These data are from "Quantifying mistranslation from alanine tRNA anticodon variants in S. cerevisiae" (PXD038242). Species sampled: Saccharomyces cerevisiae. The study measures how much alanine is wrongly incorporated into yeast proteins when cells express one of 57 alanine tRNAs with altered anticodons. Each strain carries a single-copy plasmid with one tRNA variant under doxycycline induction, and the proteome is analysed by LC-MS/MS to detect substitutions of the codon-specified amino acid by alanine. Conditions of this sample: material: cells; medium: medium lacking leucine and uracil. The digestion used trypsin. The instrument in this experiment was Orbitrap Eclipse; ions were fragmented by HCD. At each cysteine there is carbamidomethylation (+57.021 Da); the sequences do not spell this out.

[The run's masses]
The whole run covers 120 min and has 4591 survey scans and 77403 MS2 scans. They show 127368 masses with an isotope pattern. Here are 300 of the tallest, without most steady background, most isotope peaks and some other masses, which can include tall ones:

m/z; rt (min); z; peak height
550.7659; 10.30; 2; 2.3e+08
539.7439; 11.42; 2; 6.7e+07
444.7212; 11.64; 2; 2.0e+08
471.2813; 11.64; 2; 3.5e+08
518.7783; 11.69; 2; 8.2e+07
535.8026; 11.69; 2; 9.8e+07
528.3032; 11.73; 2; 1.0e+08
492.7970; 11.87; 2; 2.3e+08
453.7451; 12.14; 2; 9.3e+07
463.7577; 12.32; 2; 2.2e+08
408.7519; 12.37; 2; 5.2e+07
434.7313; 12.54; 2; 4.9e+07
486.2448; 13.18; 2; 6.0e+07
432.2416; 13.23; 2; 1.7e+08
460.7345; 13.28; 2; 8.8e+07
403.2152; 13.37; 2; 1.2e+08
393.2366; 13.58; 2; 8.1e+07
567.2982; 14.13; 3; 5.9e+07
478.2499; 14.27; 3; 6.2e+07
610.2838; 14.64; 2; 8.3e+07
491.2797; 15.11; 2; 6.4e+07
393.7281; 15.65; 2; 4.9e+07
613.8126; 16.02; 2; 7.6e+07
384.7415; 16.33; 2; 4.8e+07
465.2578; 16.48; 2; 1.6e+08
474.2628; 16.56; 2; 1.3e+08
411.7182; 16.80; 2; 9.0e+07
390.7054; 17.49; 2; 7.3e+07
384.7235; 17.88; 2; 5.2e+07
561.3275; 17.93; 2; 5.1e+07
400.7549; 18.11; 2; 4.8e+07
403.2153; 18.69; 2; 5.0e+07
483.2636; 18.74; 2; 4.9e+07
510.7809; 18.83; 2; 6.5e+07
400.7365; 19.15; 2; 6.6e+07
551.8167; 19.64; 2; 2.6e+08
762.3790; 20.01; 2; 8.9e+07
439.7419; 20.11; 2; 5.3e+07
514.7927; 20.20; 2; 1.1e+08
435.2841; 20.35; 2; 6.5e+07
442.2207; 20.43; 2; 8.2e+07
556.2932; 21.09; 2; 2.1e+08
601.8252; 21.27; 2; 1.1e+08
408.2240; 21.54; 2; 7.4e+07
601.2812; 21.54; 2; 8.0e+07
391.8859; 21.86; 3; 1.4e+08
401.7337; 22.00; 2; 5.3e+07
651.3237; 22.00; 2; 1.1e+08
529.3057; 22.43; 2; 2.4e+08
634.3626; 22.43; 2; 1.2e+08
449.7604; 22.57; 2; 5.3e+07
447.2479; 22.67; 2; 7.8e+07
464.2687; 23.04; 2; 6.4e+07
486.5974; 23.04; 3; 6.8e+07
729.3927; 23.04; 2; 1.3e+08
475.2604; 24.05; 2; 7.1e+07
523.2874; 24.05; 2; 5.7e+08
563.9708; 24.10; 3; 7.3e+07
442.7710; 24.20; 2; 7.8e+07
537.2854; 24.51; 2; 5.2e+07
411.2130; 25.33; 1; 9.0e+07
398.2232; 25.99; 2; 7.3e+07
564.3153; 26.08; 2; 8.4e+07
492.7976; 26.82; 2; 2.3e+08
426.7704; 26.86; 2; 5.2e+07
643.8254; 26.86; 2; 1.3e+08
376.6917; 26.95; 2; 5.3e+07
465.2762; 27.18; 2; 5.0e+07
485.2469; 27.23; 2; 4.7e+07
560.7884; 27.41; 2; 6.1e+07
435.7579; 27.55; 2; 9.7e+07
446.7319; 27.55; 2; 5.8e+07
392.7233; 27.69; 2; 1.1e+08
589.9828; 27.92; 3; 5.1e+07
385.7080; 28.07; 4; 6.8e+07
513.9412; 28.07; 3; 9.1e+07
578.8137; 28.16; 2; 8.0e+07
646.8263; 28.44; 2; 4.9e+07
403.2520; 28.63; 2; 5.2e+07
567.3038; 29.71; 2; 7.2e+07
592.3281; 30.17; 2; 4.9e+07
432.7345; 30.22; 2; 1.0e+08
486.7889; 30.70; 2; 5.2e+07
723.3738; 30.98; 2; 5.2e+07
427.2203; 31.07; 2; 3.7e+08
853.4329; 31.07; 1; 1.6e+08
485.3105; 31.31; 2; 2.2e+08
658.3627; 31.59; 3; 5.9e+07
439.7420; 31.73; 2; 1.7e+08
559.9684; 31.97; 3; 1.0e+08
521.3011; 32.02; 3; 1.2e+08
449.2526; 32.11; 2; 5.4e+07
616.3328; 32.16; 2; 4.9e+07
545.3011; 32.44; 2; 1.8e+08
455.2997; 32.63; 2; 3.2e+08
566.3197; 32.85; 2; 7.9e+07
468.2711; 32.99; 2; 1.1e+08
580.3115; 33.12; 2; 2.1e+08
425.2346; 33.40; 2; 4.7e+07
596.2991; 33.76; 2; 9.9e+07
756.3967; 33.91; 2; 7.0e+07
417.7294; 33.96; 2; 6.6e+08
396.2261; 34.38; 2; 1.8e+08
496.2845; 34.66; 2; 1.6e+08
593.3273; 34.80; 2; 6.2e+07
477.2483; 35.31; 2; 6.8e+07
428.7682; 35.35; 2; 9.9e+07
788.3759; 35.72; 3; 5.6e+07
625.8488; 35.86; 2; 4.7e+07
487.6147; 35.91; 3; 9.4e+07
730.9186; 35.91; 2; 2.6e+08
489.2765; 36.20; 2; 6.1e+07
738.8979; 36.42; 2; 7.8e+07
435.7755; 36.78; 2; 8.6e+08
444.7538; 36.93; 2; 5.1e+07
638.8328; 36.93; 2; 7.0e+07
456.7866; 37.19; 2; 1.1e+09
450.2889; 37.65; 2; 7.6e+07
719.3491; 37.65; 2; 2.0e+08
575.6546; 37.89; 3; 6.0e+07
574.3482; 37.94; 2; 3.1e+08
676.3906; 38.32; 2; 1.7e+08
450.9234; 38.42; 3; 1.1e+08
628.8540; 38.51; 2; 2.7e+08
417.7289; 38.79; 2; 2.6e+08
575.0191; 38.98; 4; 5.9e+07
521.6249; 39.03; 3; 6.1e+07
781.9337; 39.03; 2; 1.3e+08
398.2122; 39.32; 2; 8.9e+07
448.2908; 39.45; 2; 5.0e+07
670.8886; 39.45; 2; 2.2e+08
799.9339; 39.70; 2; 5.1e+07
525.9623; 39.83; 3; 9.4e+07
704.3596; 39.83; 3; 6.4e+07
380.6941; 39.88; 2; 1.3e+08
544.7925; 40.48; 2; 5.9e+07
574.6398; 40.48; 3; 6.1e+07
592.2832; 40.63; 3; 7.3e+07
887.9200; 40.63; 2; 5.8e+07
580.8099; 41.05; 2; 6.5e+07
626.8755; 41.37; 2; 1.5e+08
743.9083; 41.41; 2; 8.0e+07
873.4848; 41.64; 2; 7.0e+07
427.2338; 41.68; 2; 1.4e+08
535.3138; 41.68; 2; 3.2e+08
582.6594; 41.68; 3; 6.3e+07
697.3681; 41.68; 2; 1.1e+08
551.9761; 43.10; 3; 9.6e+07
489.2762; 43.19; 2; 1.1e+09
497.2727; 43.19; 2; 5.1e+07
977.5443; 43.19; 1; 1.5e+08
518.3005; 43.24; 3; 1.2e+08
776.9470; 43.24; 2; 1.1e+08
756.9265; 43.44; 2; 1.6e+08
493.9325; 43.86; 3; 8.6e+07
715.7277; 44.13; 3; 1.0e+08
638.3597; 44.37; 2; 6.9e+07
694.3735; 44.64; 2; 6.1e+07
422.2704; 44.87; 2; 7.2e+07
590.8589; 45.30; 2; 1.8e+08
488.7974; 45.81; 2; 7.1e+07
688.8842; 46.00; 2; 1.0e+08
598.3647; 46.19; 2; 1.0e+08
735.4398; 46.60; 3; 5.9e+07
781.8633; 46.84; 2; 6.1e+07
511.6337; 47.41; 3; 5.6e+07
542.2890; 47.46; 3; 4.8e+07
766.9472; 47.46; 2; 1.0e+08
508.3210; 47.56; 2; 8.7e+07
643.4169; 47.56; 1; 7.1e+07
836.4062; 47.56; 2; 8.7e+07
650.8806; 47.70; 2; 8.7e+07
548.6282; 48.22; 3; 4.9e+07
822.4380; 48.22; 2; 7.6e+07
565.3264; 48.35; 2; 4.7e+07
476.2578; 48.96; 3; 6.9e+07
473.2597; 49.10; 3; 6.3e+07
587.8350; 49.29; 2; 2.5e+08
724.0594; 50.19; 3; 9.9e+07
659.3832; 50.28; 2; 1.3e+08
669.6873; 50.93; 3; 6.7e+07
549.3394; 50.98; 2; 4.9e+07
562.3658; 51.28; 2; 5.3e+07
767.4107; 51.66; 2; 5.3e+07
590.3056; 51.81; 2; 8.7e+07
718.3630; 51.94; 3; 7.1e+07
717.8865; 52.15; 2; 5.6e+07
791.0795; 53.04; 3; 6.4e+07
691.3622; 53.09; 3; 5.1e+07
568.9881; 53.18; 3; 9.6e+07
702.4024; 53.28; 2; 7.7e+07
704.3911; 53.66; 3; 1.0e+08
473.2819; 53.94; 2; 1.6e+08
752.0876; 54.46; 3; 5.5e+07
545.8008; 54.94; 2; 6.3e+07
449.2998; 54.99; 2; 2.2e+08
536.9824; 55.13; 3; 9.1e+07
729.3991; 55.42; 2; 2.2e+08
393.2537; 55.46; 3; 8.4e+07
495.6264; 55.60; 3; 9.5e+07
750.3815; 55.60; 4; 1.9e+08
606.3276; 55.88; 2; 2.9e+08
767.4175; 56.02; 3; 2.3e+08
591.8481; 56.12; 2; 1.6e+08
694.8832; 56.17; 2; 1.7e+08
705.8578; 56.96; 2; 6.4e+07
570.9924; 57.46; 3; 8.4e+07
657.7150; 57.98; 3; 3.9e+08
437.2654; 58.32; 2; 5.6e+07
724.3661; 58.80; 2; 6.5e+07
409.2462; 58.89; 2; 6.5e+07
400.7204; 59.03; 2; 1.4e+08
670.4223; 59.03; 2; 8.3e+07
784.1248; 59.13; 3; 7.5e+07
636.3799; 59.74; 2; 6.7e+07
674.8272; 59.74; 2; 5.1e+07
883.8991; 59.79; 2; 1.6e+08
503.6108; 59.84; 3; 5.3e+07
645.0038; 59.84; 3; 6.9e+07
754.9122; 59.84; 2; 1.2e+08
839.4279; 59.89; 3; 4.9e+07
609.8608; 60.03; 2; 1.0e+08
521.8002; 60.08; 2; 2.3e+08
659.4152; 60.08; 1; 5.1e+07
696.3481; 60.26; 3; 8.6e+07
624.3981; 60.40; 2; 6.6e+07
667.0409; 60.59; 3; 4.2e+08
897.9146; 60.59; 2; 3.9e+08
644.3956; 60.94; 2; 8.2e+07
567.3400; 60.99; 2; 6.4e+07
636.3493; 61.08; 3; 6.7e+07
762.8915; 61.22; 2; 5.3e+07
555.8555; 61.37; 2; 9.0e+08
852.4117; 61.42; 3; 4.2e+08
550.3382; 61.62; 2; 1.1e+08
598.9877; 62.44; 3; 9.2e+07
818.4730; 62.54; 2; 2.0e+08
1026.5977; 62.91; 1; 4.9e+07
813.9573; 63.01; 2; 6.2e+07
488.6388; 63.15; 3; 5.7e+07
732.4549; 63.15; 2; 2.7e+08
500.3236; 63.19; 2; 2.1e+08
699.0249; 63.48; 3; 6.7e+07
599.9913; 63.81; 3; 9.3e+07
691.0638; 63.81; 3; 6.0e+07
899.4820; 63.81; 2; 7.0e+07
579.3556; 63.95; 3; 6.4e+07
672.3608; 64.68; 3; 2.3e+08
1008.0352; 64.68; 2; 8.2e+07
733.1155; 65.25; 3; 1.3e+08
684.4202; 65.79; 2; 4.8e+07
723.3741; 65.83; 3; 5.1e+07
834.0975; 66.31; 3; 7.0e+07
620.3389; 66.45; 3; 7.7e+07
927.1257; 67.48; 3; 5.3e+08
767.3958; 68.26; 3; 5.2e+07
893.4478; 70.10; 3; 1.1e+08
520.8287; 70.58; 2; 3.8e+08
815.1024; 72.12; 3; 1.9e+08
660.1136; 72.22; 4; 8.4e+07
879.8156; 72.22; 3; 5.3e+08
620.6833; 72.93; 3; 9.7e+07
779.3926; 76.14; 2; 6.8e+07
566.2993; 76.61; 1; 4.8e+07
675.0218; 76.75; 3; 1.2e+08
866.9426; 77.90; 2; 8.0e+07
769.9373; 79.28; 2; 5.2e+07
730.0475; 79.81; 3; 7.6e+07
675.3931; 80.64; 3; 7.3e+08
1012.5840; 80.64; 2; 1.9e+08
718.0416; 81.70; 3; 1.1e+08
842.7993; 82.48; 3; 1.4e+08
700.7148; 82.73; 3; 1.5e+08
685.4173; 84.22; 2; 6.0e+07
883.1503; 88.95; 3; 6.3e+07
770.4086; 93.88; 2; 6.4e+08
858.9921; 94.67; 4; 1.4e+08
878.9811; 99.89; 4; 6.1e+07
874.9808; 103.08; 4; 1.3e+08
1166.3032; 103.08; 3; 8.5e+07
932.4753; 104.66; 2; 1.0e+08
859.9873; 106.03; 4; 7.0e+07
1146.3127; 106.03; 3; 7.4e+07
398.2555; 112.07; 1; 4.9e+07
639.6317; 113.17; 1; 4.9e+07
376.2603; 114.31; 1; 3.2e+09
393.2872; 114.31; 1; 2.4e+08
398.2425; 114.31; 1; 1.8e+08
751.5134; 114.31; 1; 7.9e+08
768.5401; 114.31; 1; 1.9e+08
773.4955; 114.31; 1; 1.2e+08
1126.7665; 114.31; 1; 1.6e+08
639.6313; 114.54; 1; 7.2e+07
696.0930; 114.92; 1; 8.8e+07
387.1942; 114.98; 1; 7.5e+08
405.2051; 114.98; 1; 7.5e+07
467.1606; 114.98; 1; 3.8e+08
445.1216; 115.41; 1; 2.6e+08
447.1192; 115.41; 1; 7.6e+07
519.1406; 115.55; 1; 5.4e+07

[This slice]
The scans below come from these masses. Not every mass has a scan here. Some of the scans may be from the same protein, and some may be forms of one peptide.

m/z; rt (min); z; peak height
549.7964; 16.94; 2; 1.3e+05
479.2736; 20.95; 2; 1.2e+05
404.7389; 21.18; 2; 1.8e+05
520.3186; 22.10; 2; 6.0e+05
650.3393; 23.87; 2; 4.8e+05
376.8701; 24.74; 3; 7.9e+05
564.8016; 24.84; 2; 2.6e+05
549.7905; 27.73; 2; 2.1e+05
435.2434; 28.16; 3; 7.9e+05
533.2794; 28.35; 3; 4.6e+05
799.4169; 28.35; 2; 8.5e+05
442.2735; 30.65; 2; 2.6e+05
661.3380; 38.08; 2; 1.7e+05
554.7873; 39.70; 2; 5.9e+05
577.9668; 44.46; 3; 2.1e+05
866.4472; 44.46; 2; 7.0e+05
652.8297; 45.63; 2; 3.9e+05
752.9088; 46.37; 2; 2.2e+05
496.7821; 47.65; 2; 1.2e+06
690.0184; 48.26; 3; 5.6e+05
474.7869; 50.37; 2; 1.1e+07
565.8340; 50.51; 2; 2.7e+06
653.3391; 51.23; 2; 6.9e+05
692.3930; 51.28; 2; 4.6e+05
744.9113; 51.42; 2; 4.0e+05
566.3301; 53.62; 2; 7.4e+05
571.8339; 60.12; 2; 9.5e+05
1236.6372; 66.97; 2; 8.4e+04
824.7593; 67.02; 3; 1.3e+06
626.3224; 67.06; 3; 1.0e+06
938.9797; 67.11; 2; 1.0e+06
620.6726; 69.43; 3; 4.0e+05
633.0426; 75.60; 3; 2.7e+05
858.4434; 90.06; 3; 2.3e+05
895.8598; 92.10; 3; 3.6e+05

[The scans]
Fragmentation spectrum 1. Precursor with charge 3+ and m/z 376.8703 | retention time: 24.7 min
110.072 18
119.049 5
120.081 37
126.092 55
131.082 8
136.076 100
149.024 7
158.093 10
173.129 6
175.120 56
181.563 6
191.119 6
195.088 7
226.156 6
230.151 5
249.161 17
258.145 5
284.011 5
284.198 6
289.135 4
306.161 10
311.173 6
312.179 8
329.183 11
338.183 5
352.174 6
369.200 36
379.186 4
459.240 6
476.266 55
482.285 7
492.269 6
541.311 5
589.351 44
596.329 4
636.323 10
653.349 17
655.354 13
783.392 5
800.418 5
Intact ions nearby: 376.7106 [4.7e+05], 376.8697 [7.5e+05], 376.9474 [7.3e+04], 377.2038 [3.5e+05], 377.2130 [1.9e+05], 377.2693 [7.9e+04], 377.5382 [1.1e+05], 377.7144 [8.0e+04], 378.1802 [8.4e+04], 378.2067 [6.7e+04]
What each peak is: 175.120 y1+ | 312.179 y2+ | 369.200 y3+ | 482.285 y4+ | 596.329 y5+ | 653.349 y6+ | 800.418 y7+ | 258.145 b2+ | 329.183 b3+ | 158.093 y1-NH3+ | 352.174 y3-NH3+ | 636.323 y6-NH3+ | 783.392 y7-NH3+ | 311.173 b3-H2O+ | 230.151 a2+ | 110.072 imm. H | 120.081 imm. F | 126.092 imm. K(ac)-NH3
Rank 1: K(ac)SAFGNIGHR (prob. 95%)

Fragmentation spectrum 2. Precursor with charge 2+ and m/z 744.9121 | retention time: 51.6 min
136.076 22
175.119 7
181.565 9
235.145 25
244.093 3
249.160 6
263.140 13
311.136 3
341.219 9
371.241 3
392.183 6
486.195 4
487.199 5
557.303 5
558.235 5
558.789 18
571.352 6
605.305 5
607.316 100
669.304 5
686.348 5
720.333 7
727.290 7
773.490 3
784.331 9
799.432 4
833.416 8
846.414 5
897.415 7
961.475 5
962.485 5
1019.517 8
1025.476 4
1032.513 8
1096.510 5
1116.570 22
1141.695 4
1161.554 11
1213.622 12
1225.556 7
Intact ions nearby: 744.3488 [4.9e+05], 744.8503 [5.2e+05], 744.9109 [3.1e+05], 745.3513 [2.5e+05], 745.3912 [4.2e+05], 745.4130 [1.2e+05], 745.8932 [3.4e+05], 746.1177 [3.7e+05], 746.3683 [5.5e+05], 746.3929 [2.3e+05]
What each peak is: 175.119 y1+ | 773.490 y6+ | 1141.695 y9+ | 571.352 y9++ | 371.241 y3-H2O+
Rank 1: MTDPTK(ac)TK(ac)LTLR (prob. 35%)

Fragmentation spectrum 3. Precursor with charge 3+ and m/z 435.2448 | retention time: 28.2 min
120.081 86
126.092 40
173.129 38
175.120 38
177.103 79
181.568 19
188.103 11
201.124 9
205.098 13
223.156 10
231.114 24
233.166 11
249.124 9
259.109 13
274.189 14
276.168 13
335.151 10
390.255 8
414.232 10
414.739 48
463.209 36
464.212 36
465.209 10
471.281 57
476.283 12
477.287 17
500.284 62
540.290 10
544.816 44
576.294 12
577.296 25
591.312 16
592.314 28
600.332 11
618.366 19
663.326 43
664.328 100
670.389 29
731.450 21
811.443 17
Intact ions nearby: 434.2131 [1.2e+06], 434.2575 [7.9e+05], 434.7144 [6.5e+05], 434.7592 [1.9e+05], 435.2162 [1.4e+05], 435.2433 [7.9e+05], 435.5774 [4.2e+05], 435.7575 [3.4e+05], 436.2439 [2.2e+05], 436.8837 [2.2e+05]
What each peak is: 175.120 y1+ | 414.739 y6++ | 471.281 y7++ | 544.816 y8++ | 577.296 b5+ | 540.290 y4-NH3+ | 811.443 y6-NH3+ | 188.103 a2+ | 120.081 imm. F | 126.092 imm. K(ac)-NH3
Rank 1: NTFITK(ac)ERPR (prob. 99%)

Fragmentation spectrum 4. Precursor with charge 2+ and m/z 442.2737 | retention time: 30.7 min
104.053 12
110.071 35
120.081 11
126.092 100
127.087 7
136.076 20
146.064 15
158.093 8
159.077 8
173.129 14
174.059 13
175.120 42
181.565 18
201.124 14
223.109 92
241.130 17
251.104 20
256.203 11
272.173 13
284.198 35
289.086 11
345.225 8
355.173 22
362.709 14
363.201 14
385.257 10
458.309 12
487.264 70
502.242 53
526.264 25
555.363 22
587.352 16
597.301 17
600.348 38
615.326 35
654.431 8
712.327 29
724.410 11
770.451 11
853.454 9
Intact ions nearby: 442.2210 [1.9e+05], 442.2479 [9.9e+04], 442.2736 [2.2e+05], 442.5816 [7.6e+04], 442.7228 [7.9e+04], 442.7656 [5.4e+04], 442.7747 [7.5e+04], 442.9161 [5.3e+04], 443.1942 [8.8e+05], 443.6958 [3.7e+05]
What each peak is: 175.120 y1+ | 487.264 y4+ | 600.348 y5+ | 770.451 y6+ | 284.198 b2+ | 158.093 y1-NH3+ | 256.203 a2+ | 126.092 imm. K(ac)-NH3
Rank 1: LK(ac)IPTNR (prob. 85%)

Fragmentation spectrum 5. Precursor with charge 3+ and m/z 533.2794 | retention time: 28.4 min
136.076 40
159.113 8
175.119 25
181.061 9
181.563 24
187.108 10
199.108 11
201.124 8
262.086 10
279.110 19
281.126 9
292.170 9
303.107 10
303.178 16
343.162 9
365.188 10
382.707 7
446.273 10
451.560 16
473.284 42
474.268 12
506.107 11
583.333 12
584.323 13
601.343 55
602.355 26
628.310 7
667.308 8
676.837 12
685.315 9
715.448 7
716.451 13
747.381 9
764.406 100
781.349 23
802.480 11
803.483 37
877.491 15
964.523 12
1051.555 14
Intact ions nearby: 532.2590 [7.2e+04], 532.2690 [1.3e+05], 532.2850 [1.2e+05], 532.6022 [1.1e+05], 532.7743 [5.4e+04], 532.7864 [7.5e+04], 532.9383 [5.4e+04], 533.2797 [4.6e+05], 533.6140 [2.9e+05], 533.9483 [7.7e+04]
What each peak is: 175.119 y1+ | 303.178 y2+ | 473.284 y3+ | 601.343 y4+ | 764.406 y5+ | 382.707 y5++ | 877.491 y6+ | 964.523 y7+ | 1051.555 y8+ | 187.108 b2+ | 583.333 y4-H2O+ | 747.381 y5-NH3+ | 159.113 a2+ | 201.124 SI internal | 136.076 imm. Y
Rank 1: VSSTATSSIYQK(ac)QR (prob. 99%)

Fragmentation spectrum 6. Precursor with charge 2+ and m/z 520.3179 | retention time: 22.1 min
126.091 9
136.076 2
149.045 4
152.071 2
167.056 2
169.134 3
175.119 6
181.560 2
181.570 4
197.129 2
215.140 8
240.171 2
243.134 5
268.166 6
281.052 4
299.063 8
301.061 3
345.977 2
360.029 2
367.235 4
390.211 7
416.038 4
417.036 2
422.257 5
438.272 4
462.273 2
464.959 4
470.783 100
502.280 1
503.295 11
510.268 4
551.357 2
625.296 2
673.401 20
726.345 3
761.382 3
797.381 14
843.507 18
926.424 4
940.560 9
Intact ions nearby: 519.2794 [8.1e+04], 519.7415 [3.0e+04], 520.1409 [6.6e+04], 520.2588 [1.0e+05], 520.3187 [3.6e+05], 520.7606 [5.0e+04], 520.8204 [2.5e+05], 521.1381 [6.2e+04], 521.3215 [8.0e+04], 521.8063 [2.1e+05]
What each peak is: 175.119 y1+ | 390.211 y3+ | 503.295 y4+ | 673.401 y5+ | 843.507 y6+ | 422.257 y6++ | 940.560 y7+ | 470.783 y7++ | 197.129 b2+ | 367.235 b3+ | 462.273 y7-NH3++ | 169.134 a2+ | 240.171 PK(ac)-CO internal | 268.166 PK(ac) internal | 438.272 PK(ac)K(ac) internal | 551.357 PK(ac)K(ac)I internal | 126.091 imm. K(ac)-NH3
Rank 1: VPK(ac)K(ac)ISQR (prob. 90%)

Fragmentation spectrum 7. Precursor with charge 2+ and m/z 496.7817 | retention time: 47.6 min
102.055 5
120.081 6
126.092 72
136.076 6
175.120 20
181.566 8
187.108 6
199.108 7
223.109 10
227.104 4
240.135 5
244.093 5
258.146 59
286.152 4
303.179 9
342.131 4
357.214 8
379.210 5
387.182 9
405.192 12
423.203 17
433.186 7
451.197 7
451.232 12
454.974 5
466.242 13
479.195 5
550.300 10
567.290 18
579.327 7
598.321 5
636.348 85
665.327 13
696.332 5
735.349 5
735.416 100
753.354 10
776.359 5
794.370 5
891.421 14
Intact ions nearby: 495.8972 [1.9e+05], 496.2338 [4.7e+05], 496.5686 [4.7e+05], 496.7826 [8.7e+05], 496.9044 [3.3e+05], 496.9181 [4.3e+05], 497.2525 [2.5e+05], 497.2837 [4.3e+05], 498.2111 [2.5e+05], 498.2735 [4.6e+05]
What each peak is: 175.120 y1+ | 379.210 y3+ | 579.327 y5+ | 636.348 y6+ | 735.416 y7+ | 258.146 b2+ | 357.214 b3+ | 240.135 b2-H2O+ | 199.108 b4-NH3++ | 120.081 imm. F | 126.092 imm. K(ac)-NH3
Rank 1: SK(ac)VGSIFGR (prob. 95%)

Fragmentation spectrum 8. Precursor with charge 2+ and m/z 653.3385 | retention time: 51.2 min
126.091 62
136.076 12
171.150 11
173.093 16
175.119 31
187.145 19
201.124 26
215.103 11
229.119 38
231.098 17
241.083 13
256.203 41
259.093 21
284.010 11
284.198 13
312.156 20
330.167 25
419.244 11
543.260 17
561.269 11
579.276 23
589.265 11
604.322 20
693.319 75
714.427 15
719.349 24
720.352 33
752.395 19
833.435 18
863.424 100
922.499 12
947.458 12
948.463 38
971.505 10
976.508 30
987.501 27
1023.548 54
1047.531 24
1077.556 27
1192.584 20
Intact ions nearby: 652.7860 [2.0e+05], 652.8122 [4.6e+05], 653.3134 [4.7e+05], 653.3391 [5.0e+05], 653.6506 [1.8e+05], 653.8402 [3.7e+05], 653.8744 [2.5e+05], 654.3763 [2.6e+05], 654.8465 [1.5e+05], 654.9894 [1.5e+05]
What each peak is: 175.119 y1+ | 419.244 y3+ | 579.276 y4+ | 693.319 y5+ | 863.424 y6+ | 976.508 y7+ | 1077.556 y8+ | 1192.584 y9+ | 229.119 b2+ | 330.167 b3+ | 561.269 y4-H2O+ | 312.156 b3-H2O+ | 201.124 a2+ | 256.203 LK(ac)-CO internal | 284.198 LK(ac) internal | 126.091 imm. K(ac)-NH3
Rank 1: LDTLK(ac)NCMLR (prob. 99%)

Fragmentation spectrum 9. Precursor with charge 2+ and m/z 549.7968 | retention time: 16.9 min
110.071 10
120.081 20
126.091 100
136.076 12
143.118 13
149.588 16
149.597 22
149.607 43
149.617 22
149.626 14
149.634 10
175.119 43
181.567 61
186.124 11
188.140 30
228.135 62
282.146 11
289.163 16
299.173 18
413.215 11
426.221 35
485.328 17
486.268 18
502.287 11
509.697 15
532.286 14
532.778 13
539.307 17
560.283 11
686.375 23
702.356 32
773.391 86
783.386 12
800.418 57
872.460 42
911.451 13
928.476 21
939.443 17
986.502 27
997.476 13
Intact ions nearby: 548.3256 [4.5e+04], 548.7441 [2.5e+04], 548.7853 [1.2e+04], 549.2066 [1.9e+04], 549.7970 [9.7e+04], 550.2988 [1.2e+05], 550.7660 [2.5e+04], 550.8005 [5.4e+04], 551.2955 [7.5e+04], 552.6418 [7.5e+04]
What each peak is: 175.119 y1+ | 289.163 y2+ | 426.221 y3+ | 539.307 y4+ | 686.375 y5+ | 800.418 y6+ | 928.476 y7+ | 299.173 b2+ | 413.215 b3+ | 560.283 b4+ | 783.386 y6-NH3+ | 911.451 y7-NH3+ | 282.146 b2-NH3+ | 143.118 a1+ | 532.286 a4+ | 110.071 imm. H | 120.081 imm. F | 126.091 imm. K(ac)-NH3
Rank 1: K(ac)QNFIHNR (prob. 98%)

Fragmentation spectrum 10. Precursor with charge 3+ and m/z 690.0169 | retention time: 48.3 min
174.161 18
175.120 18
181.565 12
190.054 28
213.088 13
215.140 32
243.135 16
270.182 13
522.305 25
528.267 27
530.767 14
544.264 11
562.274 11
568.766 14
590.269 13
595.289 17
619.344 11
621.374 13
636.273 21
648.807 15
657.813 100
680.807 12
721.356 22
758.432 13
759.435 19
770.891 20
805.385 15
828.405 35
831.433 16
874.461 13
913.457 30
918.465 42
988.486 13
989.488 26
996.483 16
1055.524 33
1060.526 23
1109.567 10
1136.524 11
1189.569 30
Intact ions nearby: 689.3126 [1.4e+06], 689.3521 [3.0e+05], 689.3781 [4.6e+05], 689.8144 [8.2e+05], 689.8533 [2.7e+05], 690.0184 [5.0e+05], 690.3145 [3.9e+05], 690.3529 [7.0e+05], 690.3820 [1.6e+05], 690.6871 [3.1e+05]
What each peak is: 175.120 y1+ | 831.433 y7+ | 918.465 y8+ | 1055.524 y9+ | 721.356 y13++ | 770.891 y14++ | 828.405 y15++ | 913.457 y16++ | 243.135 b2+ | 528.267 b4+ | 996.483 b9-NH3+ | 215.140 a2+
Rank 1: LEK(ac)DVSDAIHSAEK(ac)AQSR (prob. 40%)

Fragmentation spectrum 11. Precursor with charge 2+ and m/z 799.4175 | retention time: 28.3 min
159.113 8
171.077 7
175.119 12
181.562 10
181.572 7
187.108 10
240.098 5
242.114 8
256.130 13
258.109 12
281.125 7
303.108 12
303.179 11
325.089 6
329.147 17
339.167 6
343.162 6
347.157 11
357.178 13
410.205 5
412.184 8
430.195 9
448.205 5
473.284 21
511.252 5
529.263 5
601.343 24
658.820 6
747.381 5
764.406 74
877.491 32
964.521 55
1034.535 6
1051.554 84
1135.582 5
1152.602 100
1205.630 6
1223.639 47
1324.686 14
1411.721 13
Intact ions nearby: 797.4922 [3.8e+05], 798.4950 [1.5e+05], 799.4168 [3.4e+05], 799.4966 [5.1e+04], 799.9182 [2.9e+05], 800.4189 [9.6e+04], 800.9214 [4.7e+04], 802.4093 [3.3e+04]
The same neutral mass as scan 5, at another charge and at about the same time. The peaks in common include that scan's y1+, y2+, y3+, y4+, y5+, y6+, y7+ and y8+.
What each peak is: 175.119 y1+ | 303.179 y2+ | 473.284 y3+ | 601.343 y4+ | 764.406 y5+ | 877.491 y6+ | 964.521 y7+ | 1051.554 y8+ | 1152.602 y9+ | 1223.639 y10+ | 1324.686 y11+ | 1411.721 y12+ | 187.108 b2+ | 747.381 y5-NH3+ | 1034.535 y8-NH3+ | 1135.582 y9-NH3+ | 1205.630 y10-H2O+ | 256.130 b3-H2O+ | 357.178 b4-H2O+ | 529.263 b6-H2O+ | 159.113 a2+ | 347.157 SSTA internal
Rank 1: VSSTATSSIYQK(ac)QR (prob. 99%)

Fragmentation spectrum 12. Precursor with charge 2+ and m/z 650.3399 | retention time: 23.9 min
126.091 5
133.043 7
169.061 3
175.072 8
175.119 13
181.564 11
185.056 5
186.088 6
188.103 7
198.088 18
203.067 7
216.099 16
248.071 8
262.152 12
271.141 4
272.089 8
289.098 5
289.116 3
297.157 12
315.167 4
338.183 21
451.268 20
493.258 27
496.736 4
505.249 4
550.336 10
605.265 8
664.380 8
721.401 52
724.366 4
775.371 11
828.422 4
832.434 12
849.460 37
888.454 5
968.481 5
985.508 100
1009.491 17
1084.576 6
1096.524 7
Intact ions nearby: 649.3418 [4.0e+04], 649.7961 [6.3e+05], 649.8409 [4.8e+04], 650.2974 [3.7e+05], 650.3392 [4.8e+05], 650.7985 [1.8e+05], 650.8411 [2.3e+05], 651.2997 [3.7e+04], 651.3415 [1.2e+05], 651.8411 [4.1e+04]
What each peak is: 175.119 y1+ | 262.152 y2+ | 605.265 y5+ | 775.371 y6+ | 888.454 y7+ | 985.508 y8+ | 493.258 y8++ | 1084.576 y9+ | 216.099 b2+ | 315.167 b3+ | 968.481 y8-NH3+ | 198.088 b2-H2O+ | 297.157 b3-H2O+ | 188.103 a2+ | 724.366 PLK(ac)NND internal | 126.091 imm. K(ac)-NH3
Rank 1: NTVPLK(ac)NNDSR (prob. 99%)
Looks chimeric with: DSSCQGNVIYR/2 at m/z 649.80, with 203.067 b2+ | 338.183 y2+ | 451.268 y3+ | 550.336 y4+ | 664.380 y5+ | 721.401 y6+ | 849.460 y7+ | 1009.491 y8+ | 1096.524 y9+

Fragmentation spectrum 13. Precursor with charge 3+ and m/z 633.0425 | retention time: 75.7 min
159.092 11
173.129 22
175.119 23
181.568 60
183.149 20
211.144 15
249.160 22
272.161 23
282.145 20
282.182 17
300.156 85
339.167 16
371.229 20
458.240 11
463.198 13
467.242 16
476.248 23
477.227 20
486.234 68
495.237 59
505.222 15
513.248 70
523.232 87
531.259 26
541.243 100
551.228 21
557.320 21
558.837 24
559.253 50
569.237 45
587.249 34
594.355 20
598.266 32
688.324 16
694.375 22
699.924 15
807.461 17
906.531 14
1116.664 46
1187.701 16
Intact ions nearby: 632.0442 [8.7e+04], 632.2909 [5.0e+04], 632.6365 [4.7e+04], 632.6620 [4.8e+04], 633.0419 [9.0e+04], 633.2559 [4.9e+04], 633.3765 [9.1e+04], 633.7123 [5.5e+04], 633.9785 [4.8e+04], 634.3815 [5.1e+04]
What each peak is: 175.119 y1+ | 557.320 y4+ | 694.375 y5+ | 807.461 y6+ | 906.531 y7+ | 1116.664 y9+ | 558.837 y9++ | 1187.701 y10+ | 594.355 y10++ | 371.229 b3+ | 173.129 a2+ | 282.182 PIA internal | 159.092 imm. W
Rank 1: SIK(ac)EPIAPIVIHPVWR (prob. 99%)

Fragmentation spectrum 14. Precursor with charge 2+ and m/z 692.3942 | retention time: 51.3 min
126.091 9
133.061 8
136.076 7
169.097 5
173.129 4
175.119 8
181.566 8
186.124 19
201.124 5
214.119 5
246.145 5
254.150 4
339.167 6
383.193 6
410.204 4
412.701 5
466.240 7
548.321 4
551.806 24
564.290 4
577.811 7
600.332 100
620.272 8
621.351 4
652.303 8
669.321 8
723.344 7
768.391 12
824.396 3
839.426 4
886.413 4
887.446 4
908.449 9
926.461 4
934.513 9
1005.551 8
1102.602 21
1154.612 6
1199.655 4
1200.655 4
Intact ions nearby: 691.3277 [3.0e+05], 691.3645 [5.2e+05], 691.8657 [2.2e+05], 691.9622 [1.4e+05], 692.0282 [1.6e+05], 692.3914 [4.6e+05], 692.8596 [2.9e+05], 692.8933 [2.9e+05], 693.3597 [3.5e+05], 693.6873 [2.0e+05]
What each peak is: 175.119 y1+ | 564.290 y4+ | 934.513 y7+ | 1005.551 y8+ | 1102.602 y9+ | 551.806 y9++ | 1199.655 y10+ | 600.332 y10++ | 169.097 AP internal | 126.091 imm. K(ac)-NH3 | 1200.655 y10+ 13C
Rank 1: LAPPASK(ac)INFQR (prob. 99%)

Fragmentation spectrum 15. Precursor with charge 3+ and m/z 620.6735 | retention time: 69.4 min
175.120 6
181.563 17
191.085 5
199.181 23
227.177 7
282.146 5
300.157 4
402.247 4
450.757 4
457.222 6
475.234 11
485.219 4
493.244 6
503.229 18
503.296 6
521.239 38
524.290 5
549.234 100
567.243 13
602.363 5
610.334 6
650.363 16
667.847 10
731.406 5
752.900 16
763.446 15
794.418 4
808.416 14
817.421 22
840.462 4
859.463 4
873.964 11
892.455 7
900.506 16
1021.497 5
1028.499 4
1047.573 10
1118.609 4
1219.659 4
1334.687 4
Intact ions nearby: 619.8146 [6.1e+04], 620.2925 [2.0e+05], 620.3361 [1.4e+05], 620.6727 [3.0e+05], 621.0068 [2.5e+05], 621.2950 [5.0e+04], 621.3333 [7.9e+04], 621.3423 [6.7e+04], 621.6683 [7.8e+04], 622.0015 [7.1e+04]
What each peak is: 175.120 y1+ | 503.296 y4+ | 650.363 y5+ | 763.446 y6+ | 900.506 y7+ | 450.757 y7++ | 1047.573 y8+ | 524.290 y8++ | 1118.609 y9+ | 1219.659 y10+ | 610.334 y10++ | 1334.687 y11+ | 667.847 y11++ | 752.900 y12++ | 817.421 y13++ | 873.964 y14++ | 227.177 b2+ | 808.416 y13-H2O++ | 199.181 a2+ | 282.146 EK(ac)-H2O internal | 300.157 EK(ac) internal | 457.222 TAFH internal
Rank 1: ILEK(ac)DTAFHLFK(ac)ASR (prob. 90%)

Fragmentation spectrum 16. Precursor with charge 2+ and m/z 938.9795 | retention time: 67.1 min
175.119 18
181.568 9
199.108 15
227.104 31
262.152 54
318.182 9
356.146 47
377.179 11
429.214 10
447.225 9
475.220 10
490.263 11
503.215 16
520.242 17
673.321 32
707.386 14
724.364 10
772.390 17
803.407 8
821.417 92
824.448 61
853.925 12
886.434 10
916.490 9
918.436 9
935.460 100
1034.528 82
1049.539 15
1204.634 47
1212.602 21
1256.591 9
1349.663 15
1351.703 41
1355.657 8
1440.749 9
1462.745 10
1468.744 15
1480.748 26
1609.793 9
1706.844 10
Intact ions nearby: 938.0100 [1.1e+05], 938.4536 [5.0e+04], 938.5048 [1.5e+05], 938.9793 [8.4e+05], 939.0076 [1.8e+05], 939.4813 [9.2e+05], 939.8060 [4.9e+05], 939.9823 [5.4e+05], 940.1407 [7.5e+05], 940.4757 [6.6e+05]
What each peak is: 175.119 y1+ | 262.152 y2+ | 377.179 y3+ | 490.263 y4+ | 724.364 y6+ | 821.417 y7+ | 935.460 y8+ | 1034.528 y9+ | 1204.634 y10+ | 1351.703 y11+ | 1480.748 y12+ | 1609.793 y13+ | 1706.844 y14+ | 853.925 y14++ | 673.321 b6+ | 803.407 y7-H2O+ | 918.436 y8-NH3+ | 1462.745 y12-H2O+ | 199.108 PE-CO internal | 227.104 PE internal | 318.182 FK(ac) internal | 356.146 PEE internal | 429.214 EFK(ac)-H2O internal | 447.225 EFK(ac) internal | 503.215 PEEF internal | 772.390 PEEFK(ac)V internal
Rank 1: VAPEEFK(ac)VNPSFIDSR (prob. 99%)

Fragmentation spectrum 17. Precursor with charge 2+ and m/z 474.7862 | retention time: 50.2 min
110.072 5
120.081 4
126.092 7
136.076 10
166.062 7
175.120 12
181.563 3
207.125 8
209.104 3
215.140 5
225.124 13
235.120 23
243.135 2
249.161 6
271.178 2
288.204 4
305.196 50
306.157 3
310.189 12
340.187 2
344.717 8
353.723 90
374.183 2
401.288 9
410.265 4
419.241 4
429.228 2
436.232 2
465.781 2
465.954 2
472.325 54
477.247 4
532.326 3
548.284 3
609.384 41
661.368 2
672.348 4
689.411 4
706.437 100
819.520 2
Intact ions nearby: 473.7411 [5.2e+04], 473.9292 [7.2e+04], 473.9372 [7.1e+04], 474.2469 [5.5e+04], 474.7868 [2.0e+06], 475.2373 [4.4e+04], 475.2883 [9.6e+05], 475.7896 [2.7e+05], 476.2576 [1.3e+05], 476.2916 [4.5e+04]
What each peak is: 288.204 y2+ | 401.288 y3+ | 472.325 y4+ | 609.384 y5+ | 305.196 y5++ | 706.437 y6+ | 353.723 y6++ | 819.520 y7+ | 410.265 y7++ | 243.135 b2+ | 340.187 b3+ | 477.247 b4+ | 548.284 b5+ | 661.368 b6+ | 271.178 y2-NH3+ | 689.411 y6-NH3+ | 225.124 b2-H2O+ | 215.140 a2+ | 465.781 parent-H2O++ | 207.125 PH-CO internal | 209.104 HA internal | 235.120 PH internal | 306.157 PHA internal | 419.241 IPHA internal | 110.072 imm. H
Rank 1: EIPHALRL (prob. 99%)

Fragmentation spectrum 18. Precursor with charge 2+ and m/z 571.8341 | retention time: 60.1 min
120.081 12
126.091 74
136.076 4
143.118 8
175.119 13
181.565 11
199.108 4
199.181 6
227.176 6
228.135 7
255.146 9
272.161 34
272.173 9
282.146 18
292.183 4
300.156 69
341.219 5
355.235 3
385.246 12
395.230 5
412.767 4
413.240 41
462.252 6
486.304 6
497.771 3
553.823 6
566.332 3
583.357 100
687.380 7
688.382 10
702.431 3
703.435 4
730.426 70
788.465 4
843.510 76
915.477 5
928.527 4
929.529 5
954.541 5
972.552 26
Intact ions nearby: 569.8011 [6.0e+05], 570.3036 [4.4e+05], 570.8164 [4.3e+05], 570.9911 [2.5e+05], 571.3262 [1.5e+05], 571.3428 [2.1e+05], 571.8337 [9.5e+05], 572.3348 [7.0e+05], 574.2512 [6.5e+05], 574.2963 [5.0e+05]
What each peak is: 175.119 y1+ | 272.173 y2+ | 486.304 y4+ | 583.357 y5+ | 292.183 y5++ | 730.426 y6+ | 843.510 y7+ | 972.552 y8+ | 300.156 b2+ | 413.240 b3+ | 255.146 y2-NH3+ | 566.332 y5-NH3+ | 954.541 y8-H2O+ | 282.146 b2-H2O+ | 395.230 b3-H2O+ | 143.118 a1+ | 272.161 a2+ | 385.246 a3+ | 199.108 PT internal | 120.081 imm. F | 126.091 imm. K(ac)-NH3
Rank 1: K(ac)EIFPTIPR (prob. 99%)

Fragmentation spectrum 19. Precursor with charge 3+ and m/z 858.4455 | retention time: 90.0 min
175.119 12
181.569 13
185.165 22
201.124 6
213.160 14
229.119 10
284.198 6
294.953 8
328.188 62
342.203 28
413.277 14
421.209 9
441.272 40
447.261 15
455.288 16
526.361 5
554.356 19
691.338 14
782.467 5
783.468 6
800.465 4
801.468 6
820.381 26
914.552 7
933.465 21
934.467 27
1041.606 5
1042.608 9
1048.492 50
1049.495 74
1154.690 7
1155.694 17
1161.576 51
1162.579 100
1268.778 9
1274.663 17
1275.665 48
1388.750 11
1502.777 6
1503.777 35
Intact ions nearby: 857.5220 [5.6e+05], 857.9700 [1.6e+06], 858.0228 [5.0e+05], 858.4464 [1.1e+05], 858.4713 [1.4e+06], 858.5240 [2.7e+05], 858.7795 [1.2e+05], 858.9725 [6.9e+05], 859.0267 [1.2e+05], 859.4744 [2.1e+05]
What each peak is: none
Rank 1: no peptide assigned
Seems to contain ions of: VIDLLLDIENSSLDR/2 at m/z 857.97, with 175.119 y1+ | 213.160 b2+ | 328.188 b3+ | 441.272 b4+ | 554.356 b5+ | 691.338 y6+ | 782.467 b7+ | 820.381 y7+ | 933.465 y8+ | 1048.492 y9+ | 1161.576 y10+ | 1274.663 y11+ | 1502.777 y13+

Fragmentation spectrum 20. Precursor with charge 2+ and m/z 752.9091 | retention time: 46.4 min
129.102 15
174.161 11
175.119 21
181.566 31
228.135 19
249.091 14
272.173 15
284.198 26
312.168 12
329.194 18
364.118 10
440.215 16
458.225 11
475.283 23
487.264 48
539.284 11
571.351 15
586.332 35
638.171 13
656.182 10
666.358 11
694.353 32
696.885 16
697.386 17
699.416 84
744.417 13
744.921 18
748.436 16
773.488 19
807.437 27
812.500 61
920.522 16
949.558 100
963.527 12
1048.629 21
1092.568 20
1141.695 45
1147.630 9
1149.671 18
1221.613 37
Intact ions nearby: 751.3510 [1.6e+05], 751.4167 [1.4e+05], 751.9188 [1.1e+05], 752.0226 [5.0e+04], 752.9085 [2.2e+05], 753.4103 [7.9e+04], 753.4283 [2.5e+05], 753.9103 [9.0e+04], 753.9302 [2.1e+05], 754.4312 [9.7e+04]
What each peak is: 175.119 y1+ | 773.488 y6+ | 1141.695 y9+ | 571.351 y9++ | 249.091 b2+ | 364.118 b3+
Rank 1: M(ox)TDPTK(ac)TK(ac)LTLR (prob. 35%)

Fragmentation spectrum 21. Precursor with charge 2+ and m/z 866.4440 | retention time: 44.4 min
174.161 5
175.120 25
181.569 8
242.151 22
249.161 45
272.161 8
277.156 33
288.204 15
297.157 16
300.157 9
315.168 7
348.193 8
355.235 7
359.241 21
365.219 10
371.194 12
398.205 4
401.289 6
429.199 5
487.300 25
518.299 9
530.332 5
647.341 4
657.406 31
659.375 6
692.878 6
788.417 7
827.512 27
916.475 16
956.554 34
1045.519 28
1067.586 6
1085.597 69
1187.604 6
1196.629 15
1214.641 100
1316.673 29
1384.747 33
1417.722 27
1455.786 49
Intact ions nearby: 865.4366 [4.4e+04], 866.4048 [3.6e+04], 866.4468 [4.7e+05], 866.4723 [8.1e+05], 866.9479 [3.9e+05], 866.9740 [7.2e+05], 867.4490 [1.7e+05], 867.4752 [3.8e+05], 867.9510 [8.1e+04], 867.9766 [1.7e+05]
What each peak is: 175.120 y1+ | 288.204 y2+ | 401.289 y3+ | 530.332 y4+ | 659.375 y5+ | 788.417 y6+ | 916.475 y7+ | 1045.519 y8+ | 1316.673 y10+ | 1417.722 y11+ | 315.168 b3+ | 297.157 b3-H2O+ | 398.205 b4-H2O+
Rank 1: GSK(ac)TTK(ac)EQEEELLR (prob. 85%)

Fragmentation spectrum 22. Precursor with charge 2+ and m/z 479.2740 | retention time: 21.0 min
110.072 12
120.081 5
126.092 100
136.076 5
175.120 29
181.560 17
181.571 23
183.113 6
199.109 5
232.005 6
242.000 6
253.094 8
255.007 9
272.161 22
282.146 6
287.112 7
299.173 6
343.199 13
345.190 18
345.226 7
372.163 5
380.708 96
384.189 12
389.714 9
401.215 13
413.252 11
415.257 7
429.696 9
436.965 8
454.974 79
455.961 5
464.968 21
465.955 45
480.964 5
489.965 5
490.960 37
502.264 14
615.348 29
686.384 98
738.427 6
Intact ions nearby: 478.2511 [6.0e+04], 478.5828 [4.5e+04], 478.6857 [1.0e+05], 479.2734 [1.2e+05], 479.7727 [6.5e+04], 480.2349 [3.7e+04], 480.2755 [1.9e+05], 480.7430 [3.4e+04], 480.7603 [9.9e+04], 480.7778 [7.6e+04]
What each peak is: 175.120 y1+ | 401.215 y3+ | 502.264 y4+ | 615.348 y5+ | 686.384 y6+ | 272.161 b2+ | 343.199 b3+ | 384.189 y3-NH3+ | 299.173 y5-H2O++ | 126.092 imm. K(ac)-NH3
Rank 1: TK(ac)ALTPER (prob. 95%)

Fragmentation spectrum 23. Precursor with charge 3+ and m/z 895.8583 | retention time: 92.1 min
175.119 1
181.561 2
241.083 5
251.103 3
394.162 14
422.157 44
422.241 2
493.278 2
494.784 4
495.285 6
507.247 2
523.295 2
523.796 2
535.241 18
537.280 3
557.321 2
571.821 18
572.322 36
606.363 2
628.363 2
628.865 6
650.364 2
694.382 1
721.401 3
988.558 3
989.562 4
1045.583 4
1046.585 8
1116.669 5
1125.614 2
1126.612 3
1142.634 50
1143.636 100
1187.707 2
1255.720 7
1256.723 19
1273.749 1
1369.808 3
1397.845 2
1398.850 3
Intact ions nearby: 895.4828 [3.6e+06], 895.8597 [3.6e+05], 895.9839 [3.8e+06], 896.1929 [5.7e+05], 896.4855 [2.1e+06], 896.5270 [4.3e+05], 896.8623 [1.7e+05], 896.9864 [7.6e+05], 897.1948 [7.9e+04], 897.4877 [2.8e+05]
What each peak is: none
Rank 1: no confident match

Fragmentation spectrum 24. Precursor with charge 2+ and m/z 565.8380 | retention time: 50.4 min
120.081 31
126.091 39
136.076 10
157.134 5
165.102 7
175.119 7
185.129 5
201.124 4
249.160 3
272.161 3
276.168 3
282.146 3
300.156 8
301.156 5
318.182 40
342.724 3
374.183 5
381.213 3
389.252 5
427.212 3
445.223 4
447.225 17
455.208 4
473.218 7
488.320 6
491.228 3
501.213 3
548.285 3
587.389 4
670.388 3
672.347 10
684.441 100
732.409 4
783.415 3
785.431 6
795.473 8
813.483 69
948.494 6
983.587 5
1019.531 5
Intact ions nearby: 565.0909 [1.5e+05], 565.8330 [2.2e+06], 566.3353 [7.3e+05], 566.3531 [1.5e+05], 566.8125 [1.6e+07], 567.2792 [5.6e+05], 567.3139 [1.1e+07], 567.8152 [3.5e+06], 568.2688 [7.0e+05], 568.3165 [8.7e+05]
What each peak is: 175.119 y1+ | 276.168 y2+ | 389.252 y3+ | 488.320 y4+ | 587.389 y5+ | 684.441 y6+ | 342.724 y6++ | 813.483 y7+ | 983.587 y8+ | 318.182 b2+ | 447.225 b3+ | 795.473 y7-H2O+ | 301.156 b2-NH3+ | 272.161 K(ac)E-CO internal | 282.146 K(ac)E-H2O internal | 300.156 K(ac)E internal | 120.081 imm. F | 126.091 imm. K(ac)-NH3
Rank 1: FK(ac)EPVVLTR (prob. 90%)

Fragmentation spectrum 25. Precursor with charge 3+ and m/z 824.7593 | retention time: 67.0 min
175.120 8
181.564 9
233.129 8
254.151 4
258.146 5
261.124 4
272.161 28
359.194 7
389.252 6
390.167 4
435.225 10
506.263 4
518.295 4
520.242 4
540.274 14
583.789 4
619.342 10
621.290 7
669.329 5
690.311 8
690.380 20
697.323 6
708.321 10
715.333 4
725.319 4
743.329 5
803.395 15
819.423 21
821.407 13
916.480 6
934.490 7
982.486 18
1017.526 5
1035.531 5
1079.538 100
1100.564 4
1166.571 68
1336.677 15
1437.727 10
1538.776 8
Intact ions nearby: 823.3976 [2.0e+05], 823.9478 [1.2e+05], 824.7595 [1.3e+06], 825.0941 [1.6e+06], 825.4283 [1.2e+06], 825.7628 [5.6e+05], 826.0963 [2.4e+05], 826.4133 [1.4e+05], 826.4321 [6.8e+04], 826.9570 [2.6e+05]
What each peak is: 175.120 y1+ | 389.252 y3+ | 518.295 y4+ | 619.342 y5+ | 690.380 y6+ | 819.423 y7+ | 982.486 y8+ | 1079.538 y9+ | 540.274 y9++ | 1166.571 y10+ | 583.789 y10++ | 1336.677 y11+ | 1437.727 y12+ | 1538.776 y13+ | 272.161 b2+ | 435.225 b3+ | 506.263 b4+ | 621.290 b5+ | 708.321 b6+ | 821.407 b7+ | 934.490 b8+ | 1035.531 b9+ | 254.151 b2-H2O+ | 690.311 b6-H2O+ | 803.395 b7-H2O+ | 916.480 b8-H2O+ | 1017.526 b9-H2O+ | 233.129 PY-CO internal | 258.146 K(ac)S internal | 261.124 PY internal | 359.194 TK(ac)S internal | 390.167 PYE internal | 520.242 K(ac)YAD internal
Rank 1: TK(ac)YADSILTTK(ac)SPYEATETIR (prob. 85%)

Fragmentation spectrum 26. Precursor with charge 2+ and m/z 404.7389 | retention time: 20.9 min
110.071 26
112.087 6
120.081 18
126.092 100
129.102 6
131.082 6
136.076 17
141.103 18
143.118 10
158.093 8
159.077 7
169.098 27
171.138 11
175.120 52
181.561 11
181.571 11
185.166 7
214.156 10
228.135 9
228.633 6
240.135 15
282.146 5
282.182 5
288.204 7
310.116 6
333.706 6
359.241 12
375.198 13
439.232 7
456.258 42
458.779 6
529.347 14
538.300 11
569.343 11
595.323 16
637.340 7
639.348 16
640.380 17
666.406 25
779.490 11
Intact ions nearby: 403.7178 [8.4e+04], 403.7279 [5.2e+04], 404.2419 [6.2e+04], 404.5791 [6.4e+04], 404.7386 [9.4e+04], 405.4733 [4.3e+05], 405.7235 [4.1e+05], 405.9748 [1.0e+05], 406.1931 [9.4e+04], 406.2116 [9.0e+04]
What each peak is: 175.120 y1+ | 456.258 y4+ | 228.633 y4++ | 569.343 y5+ | 640.380 y6+ | 169.098 b2+ | 240.135 b3+ | 158.093 y1-NH3+ | 439.232 y4-NH3+ | 141.103 a2+ | 282.146 PPS internal | 282.182 PAL internal | 112.087 imm. R-NH3
Rank 1: APALPPSR (prob. 95%)

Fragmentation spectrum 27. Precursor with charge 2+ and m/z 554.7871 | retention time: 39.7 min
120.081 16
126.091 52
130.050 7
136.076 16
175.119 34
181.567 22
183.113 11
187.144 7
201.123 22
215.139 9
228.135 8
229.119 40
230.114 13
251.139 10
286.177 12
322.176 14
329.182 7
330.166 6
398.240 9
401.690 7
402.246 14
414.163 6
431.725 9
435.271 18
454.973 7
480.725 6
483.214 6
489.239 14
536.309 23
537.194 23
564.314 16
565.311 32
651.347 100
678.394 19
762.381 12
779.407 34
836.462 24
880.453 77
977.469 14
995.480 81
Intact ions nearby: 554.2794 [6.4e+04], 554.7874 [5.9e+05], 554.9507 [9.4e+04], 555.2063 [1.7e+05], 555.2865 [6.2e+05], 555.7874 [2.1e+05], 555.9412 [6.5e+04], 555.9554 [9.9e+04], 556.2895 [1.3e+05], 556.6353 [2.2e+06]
What each peak is: 175.119 y1+ | 435.271 y3+ | 564.314 y4+ | 651.347 y5+ | 779.407 y6+ | 880.453 y7+ | 995.480 y8+ | 229.119 b2+ | 330.166 b3+ | 762.381 y6-NH3+ | 431.725 y7-H2O++ | 977.469 y8-H2O+ | 489.239 y8-H2O++ | 201.123 a2+ | 230.114 TQ internal | 120.081 imm. F
Rank 1: IDTQSEFLR (prob. 99%)

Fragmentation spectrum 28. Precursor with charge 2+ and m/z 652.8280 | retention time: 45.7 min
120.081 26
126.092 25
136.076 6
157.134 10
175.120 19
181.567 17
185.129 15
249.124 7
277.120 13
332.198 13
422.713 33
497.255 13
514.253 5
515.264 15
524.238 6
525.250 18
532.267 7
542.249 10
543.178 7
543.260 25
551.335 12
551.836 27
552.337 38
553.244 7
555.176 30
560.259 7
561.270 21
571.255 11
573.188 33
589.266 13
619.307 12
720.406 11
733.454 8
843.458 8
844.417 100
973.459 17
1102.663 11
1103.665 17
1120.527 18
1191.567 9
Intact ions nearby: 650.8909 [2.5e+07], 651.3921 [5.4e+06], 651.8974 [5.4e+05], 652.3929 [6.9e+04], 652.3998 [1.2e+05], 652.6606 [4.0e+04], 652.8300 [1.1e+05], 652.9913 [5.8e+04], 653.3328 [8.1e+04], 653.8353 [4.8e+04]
What each peak is: 175.120 y1+ | 532.267 y4+ | 619.307 y5+ | 844.417 y7+ | 422.713 y7++ | 973.459 y8+ | 1120.527 y9+ | 1191.567 y10+ | 185.129 b2+ | 332.198 b3+ | 157.134 a2+ | 249.124 FE-CO internal | 277.120 FE internal | 120.081 imm. F
Rank 1: LAFEPQSEIDR (prob. 99%)

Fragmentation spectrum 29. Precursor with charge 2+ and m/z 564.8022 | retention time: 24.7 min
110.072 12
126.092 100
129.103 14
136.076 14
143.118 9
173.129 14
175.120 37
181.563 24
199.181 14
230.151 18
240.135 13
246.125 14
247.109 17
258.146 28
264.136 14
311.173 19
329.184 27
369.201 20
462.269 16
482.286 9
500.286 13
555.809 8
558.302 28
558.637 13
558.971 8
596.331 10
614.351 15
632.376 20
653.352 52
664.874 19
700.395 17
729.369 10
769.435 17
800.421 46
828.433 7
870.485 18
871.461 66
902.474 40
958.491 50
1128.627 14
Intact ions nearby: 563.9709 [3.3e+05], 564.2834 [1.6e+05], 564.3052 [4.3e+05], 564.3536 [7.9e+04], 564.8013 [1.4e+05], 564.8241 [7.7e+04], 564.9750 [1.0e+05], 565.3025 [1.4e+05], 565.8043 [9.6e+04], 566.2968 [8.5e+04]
The same neutral mass as scan 1, at another charge and at about the same time. The peaks in common include scan 1's b2+, b3+, y1+, y3+, y4+, y5+, y6+ and y7+.
What each peak is: 175.120 y1+ | 369.201 y3+ | 482.286 y4+ | 596.331 y5+ | 653.352 y6+ | 800.421 y7+ | 871.461 y8+ | 958.491 y9+ | 258.146 b2+ | 329.184 b3+ | 240.135 b2-H2O+ | 311.173 b3-H2O+ | 143.118 a1+ | 230.151 a2+ | 110.072 imm. H | 126.092 imm. K(ac)-NH3
Rank 1: K(ac)SAFGNIGHR (prob. 98%)

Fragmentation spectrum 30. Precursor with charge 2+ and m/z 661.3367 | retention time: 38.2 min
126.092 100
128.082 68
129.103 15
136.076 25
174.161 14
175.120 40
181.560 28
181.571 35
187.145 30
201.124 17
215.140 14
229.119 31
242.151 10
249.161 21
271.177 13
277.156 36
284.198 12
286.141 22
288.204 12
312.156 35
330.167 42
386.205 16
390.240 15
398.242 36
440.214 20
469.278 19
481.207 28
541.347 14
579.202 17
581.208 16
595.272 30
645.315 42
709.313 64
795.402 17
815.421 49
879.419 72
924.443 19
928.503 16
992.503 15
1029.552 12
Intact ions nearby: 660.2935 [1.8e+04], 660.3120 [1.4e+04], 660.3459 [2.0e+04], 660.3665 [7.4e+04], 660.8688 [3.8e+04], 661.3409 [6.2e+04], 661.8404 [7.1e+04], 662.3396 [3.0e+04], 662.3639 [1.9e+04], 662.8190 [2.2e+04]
Compared with scan 8, this peptide measures about 16.00 Da heavier. The peaks in common include that scan's b2+, b3+ and y1+. Shifted by that mass: that scan's y4+ to 595.272, y5+ to 709.313, y6+ to 879.419, y7+ to 992.503.
What each peak is: 175.120 y1+ | 288.204 y2+ | 595.272 y4+ | 709.313 y5+ | 879.419 y6+ | 440.214 y6++ | 992.503 y7+ | 229.119 b2+ | 330.167 b3+ | 271.177 y2-NH3+ | 645.315 y5-CH4SO+ | 815.421 y6-CH4SO+ | 928.503 y7-CH4SO+ | 1029.552 y8-CH4SO+ | 312.156 b3-H2O+ | 201.124 a2+ | 398.242 LK(ac)N internal | 126.092 imm. K(ac)-NH3
Rank 1: LDTLK(ac)NCM(ox)LR (prob. 99%)

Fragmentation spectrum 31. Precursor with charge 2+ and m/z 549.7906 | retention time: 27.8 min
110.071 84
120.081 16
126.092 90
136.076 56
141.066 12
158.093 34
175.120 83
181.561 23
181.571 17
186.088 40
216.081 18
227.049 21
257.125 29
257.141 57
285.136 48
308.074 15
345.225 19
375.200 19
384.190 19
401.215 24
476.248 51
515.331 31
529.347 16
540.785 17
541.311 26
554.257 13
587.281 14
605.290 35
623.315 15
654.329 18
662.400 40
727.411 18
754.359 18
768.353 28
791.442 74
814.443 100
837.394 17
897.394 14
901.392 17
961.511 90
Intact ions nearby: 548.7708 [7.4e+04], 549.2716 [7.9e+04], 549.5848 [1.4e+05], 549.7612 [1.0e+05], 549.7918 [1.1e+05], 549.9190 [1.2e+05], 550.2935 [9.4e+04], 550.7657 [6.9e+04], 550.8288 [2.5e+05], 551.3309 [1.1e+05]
What each peak is: 175.120 y1+ | 401.215 y3+ | 727.411 y6+ | 814.443 y7+ | 961.511 y8+ | 285.136 b2+ | 158.093 y1-NH3+ | 384.190 y3-NH3+ | 257.141 a2+ | 540.785 parent-H2O++ | 110.071 imm. H | 120.081 imm. F
Rank 1: HFSNVIPER (prob. 99%)

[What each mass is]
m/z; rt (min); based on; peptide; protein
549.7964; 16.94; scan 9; K(ac)QNFIHNR; SYP1
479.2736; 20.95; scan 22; TK(ac)ALTPER; BUD3
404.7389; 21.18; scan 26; APALPPSR; SYP1
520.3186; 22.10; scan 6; VPK(ac)K(ac)ISQR; BUD3
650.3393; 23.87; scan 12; NTVPLK(ac)NNDSR; BUD3
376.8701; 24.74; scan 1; K(ac)SAFGNIGHR; SYP1
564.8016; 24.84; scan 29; K(ac)SAFGNIGHR; SYP1
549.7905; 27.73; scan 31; HFSNVIPER; BUD3
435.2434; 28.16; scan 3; NTFITK(ac)ERPR; RGD1
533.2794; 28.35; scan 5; VSSTATSSIYQK(ac)QR; SYP1
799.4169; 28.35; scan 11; VSSTATSSIYQK(ac)QR; SYP1
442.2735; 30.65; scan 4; LK(ac)IPTNR; YMR160W
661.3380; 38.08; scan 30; LDTLK(ac)NCM(ox)LR; SYP1
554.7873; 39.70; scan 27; IDTQSEFLR; BUD3
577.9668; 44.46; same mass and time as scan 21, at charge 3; GSK(ac)TTK(ac)EQEEELLR; RGD1
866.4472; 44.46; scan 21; GSK(ac)TTK(ac)EQEEELLR; RGD1
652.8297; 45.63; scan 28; LAFEPQSEIDR; SYP1
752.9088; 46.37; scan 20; M(ox)TDPTK(ac)TK(ac)LTLR (only a guess); RGD1, if the peptide is right
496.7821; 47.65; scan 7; SK(ac)VGSIFGR; SYP1
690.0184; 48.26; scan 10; LEK(ac)DVSDAIHSAEK(ac)AQSR (only a guess); RGD1, if the peptide is right
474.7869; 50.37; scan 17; EIPHALRL; YMR160W
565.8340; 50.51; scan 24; FK(ac)EPVVLTR; SYP1
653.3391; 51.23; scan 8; LDTLK(ac)NCMLR; SYP1
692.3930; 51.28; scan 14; LAPPASK(ac)INFQR; BUD3
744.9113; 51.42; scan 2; MTDPTK(ac)TK(ac)LTLR (only a guess); RGD1, if the peptide is right
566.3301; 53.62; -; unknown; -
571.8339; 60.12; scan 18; K(ac)EIFPTIPR; BUD3
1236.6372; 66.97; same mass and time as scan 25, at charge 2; TK(ac)YADSILTTK(ac)SPYEATETIR; SYP1
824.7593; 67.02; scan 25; TK(ac)YADSILTTK(ac)SPYEATETIR; SYP1
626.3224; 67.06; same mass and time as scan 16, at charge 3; VAPEEFK(ac)VNPSFIDSR; SYP1
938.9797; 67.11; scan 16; VAPEEFK(ac)VNPSFIDSR; SYP1
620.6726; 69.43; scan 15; ILEK(ac)DTAFHLFK(ac)ASR; BUD3
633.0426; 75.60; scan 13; SIK(ac)EPIAPIVIHPVWR; SYP1
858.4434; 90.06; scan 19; unknown; -
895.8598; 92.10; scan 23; unknown; -

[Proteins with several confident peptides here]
- Scans 1, 5, 7, 8, 9, 11, 13, 16, 24, 25, 26, 28, 29 and 30: 11 peptides of Suppressor of yeast profilin deletion (SYP1, P25623). These scans cover residues 6-26, 196-205, 229-239, 296-305, 343-351, 383-396, 523-538, 679-694, 702-717 and 780-788 of its 870 residues.
- Scans 3 and 21: 2 peptides of RHO GTPase-activating protein RGD1 (RGD1, P38339). These scans cover residues 193-206 and 227-236 of its 666 residues. Scans 2, 10 and 20 may belong here too.
- Scans 4 and 17: 2 peptides of Uncharacterized protein YMR160W (YMR160W, Q03823). These scans cover residues 541-547 and 736-743 of its 816 residues.
- Scans 6, 12, 14, 15, 18, 22, 27 and 31: 8 peptides of Bud site selection protein 3 (BUD3, P25558). These scans cover residues 376-384, 608-622, 872-879, 1059-1067, 1205-1225 and 1562-1580 of its 1636 residues.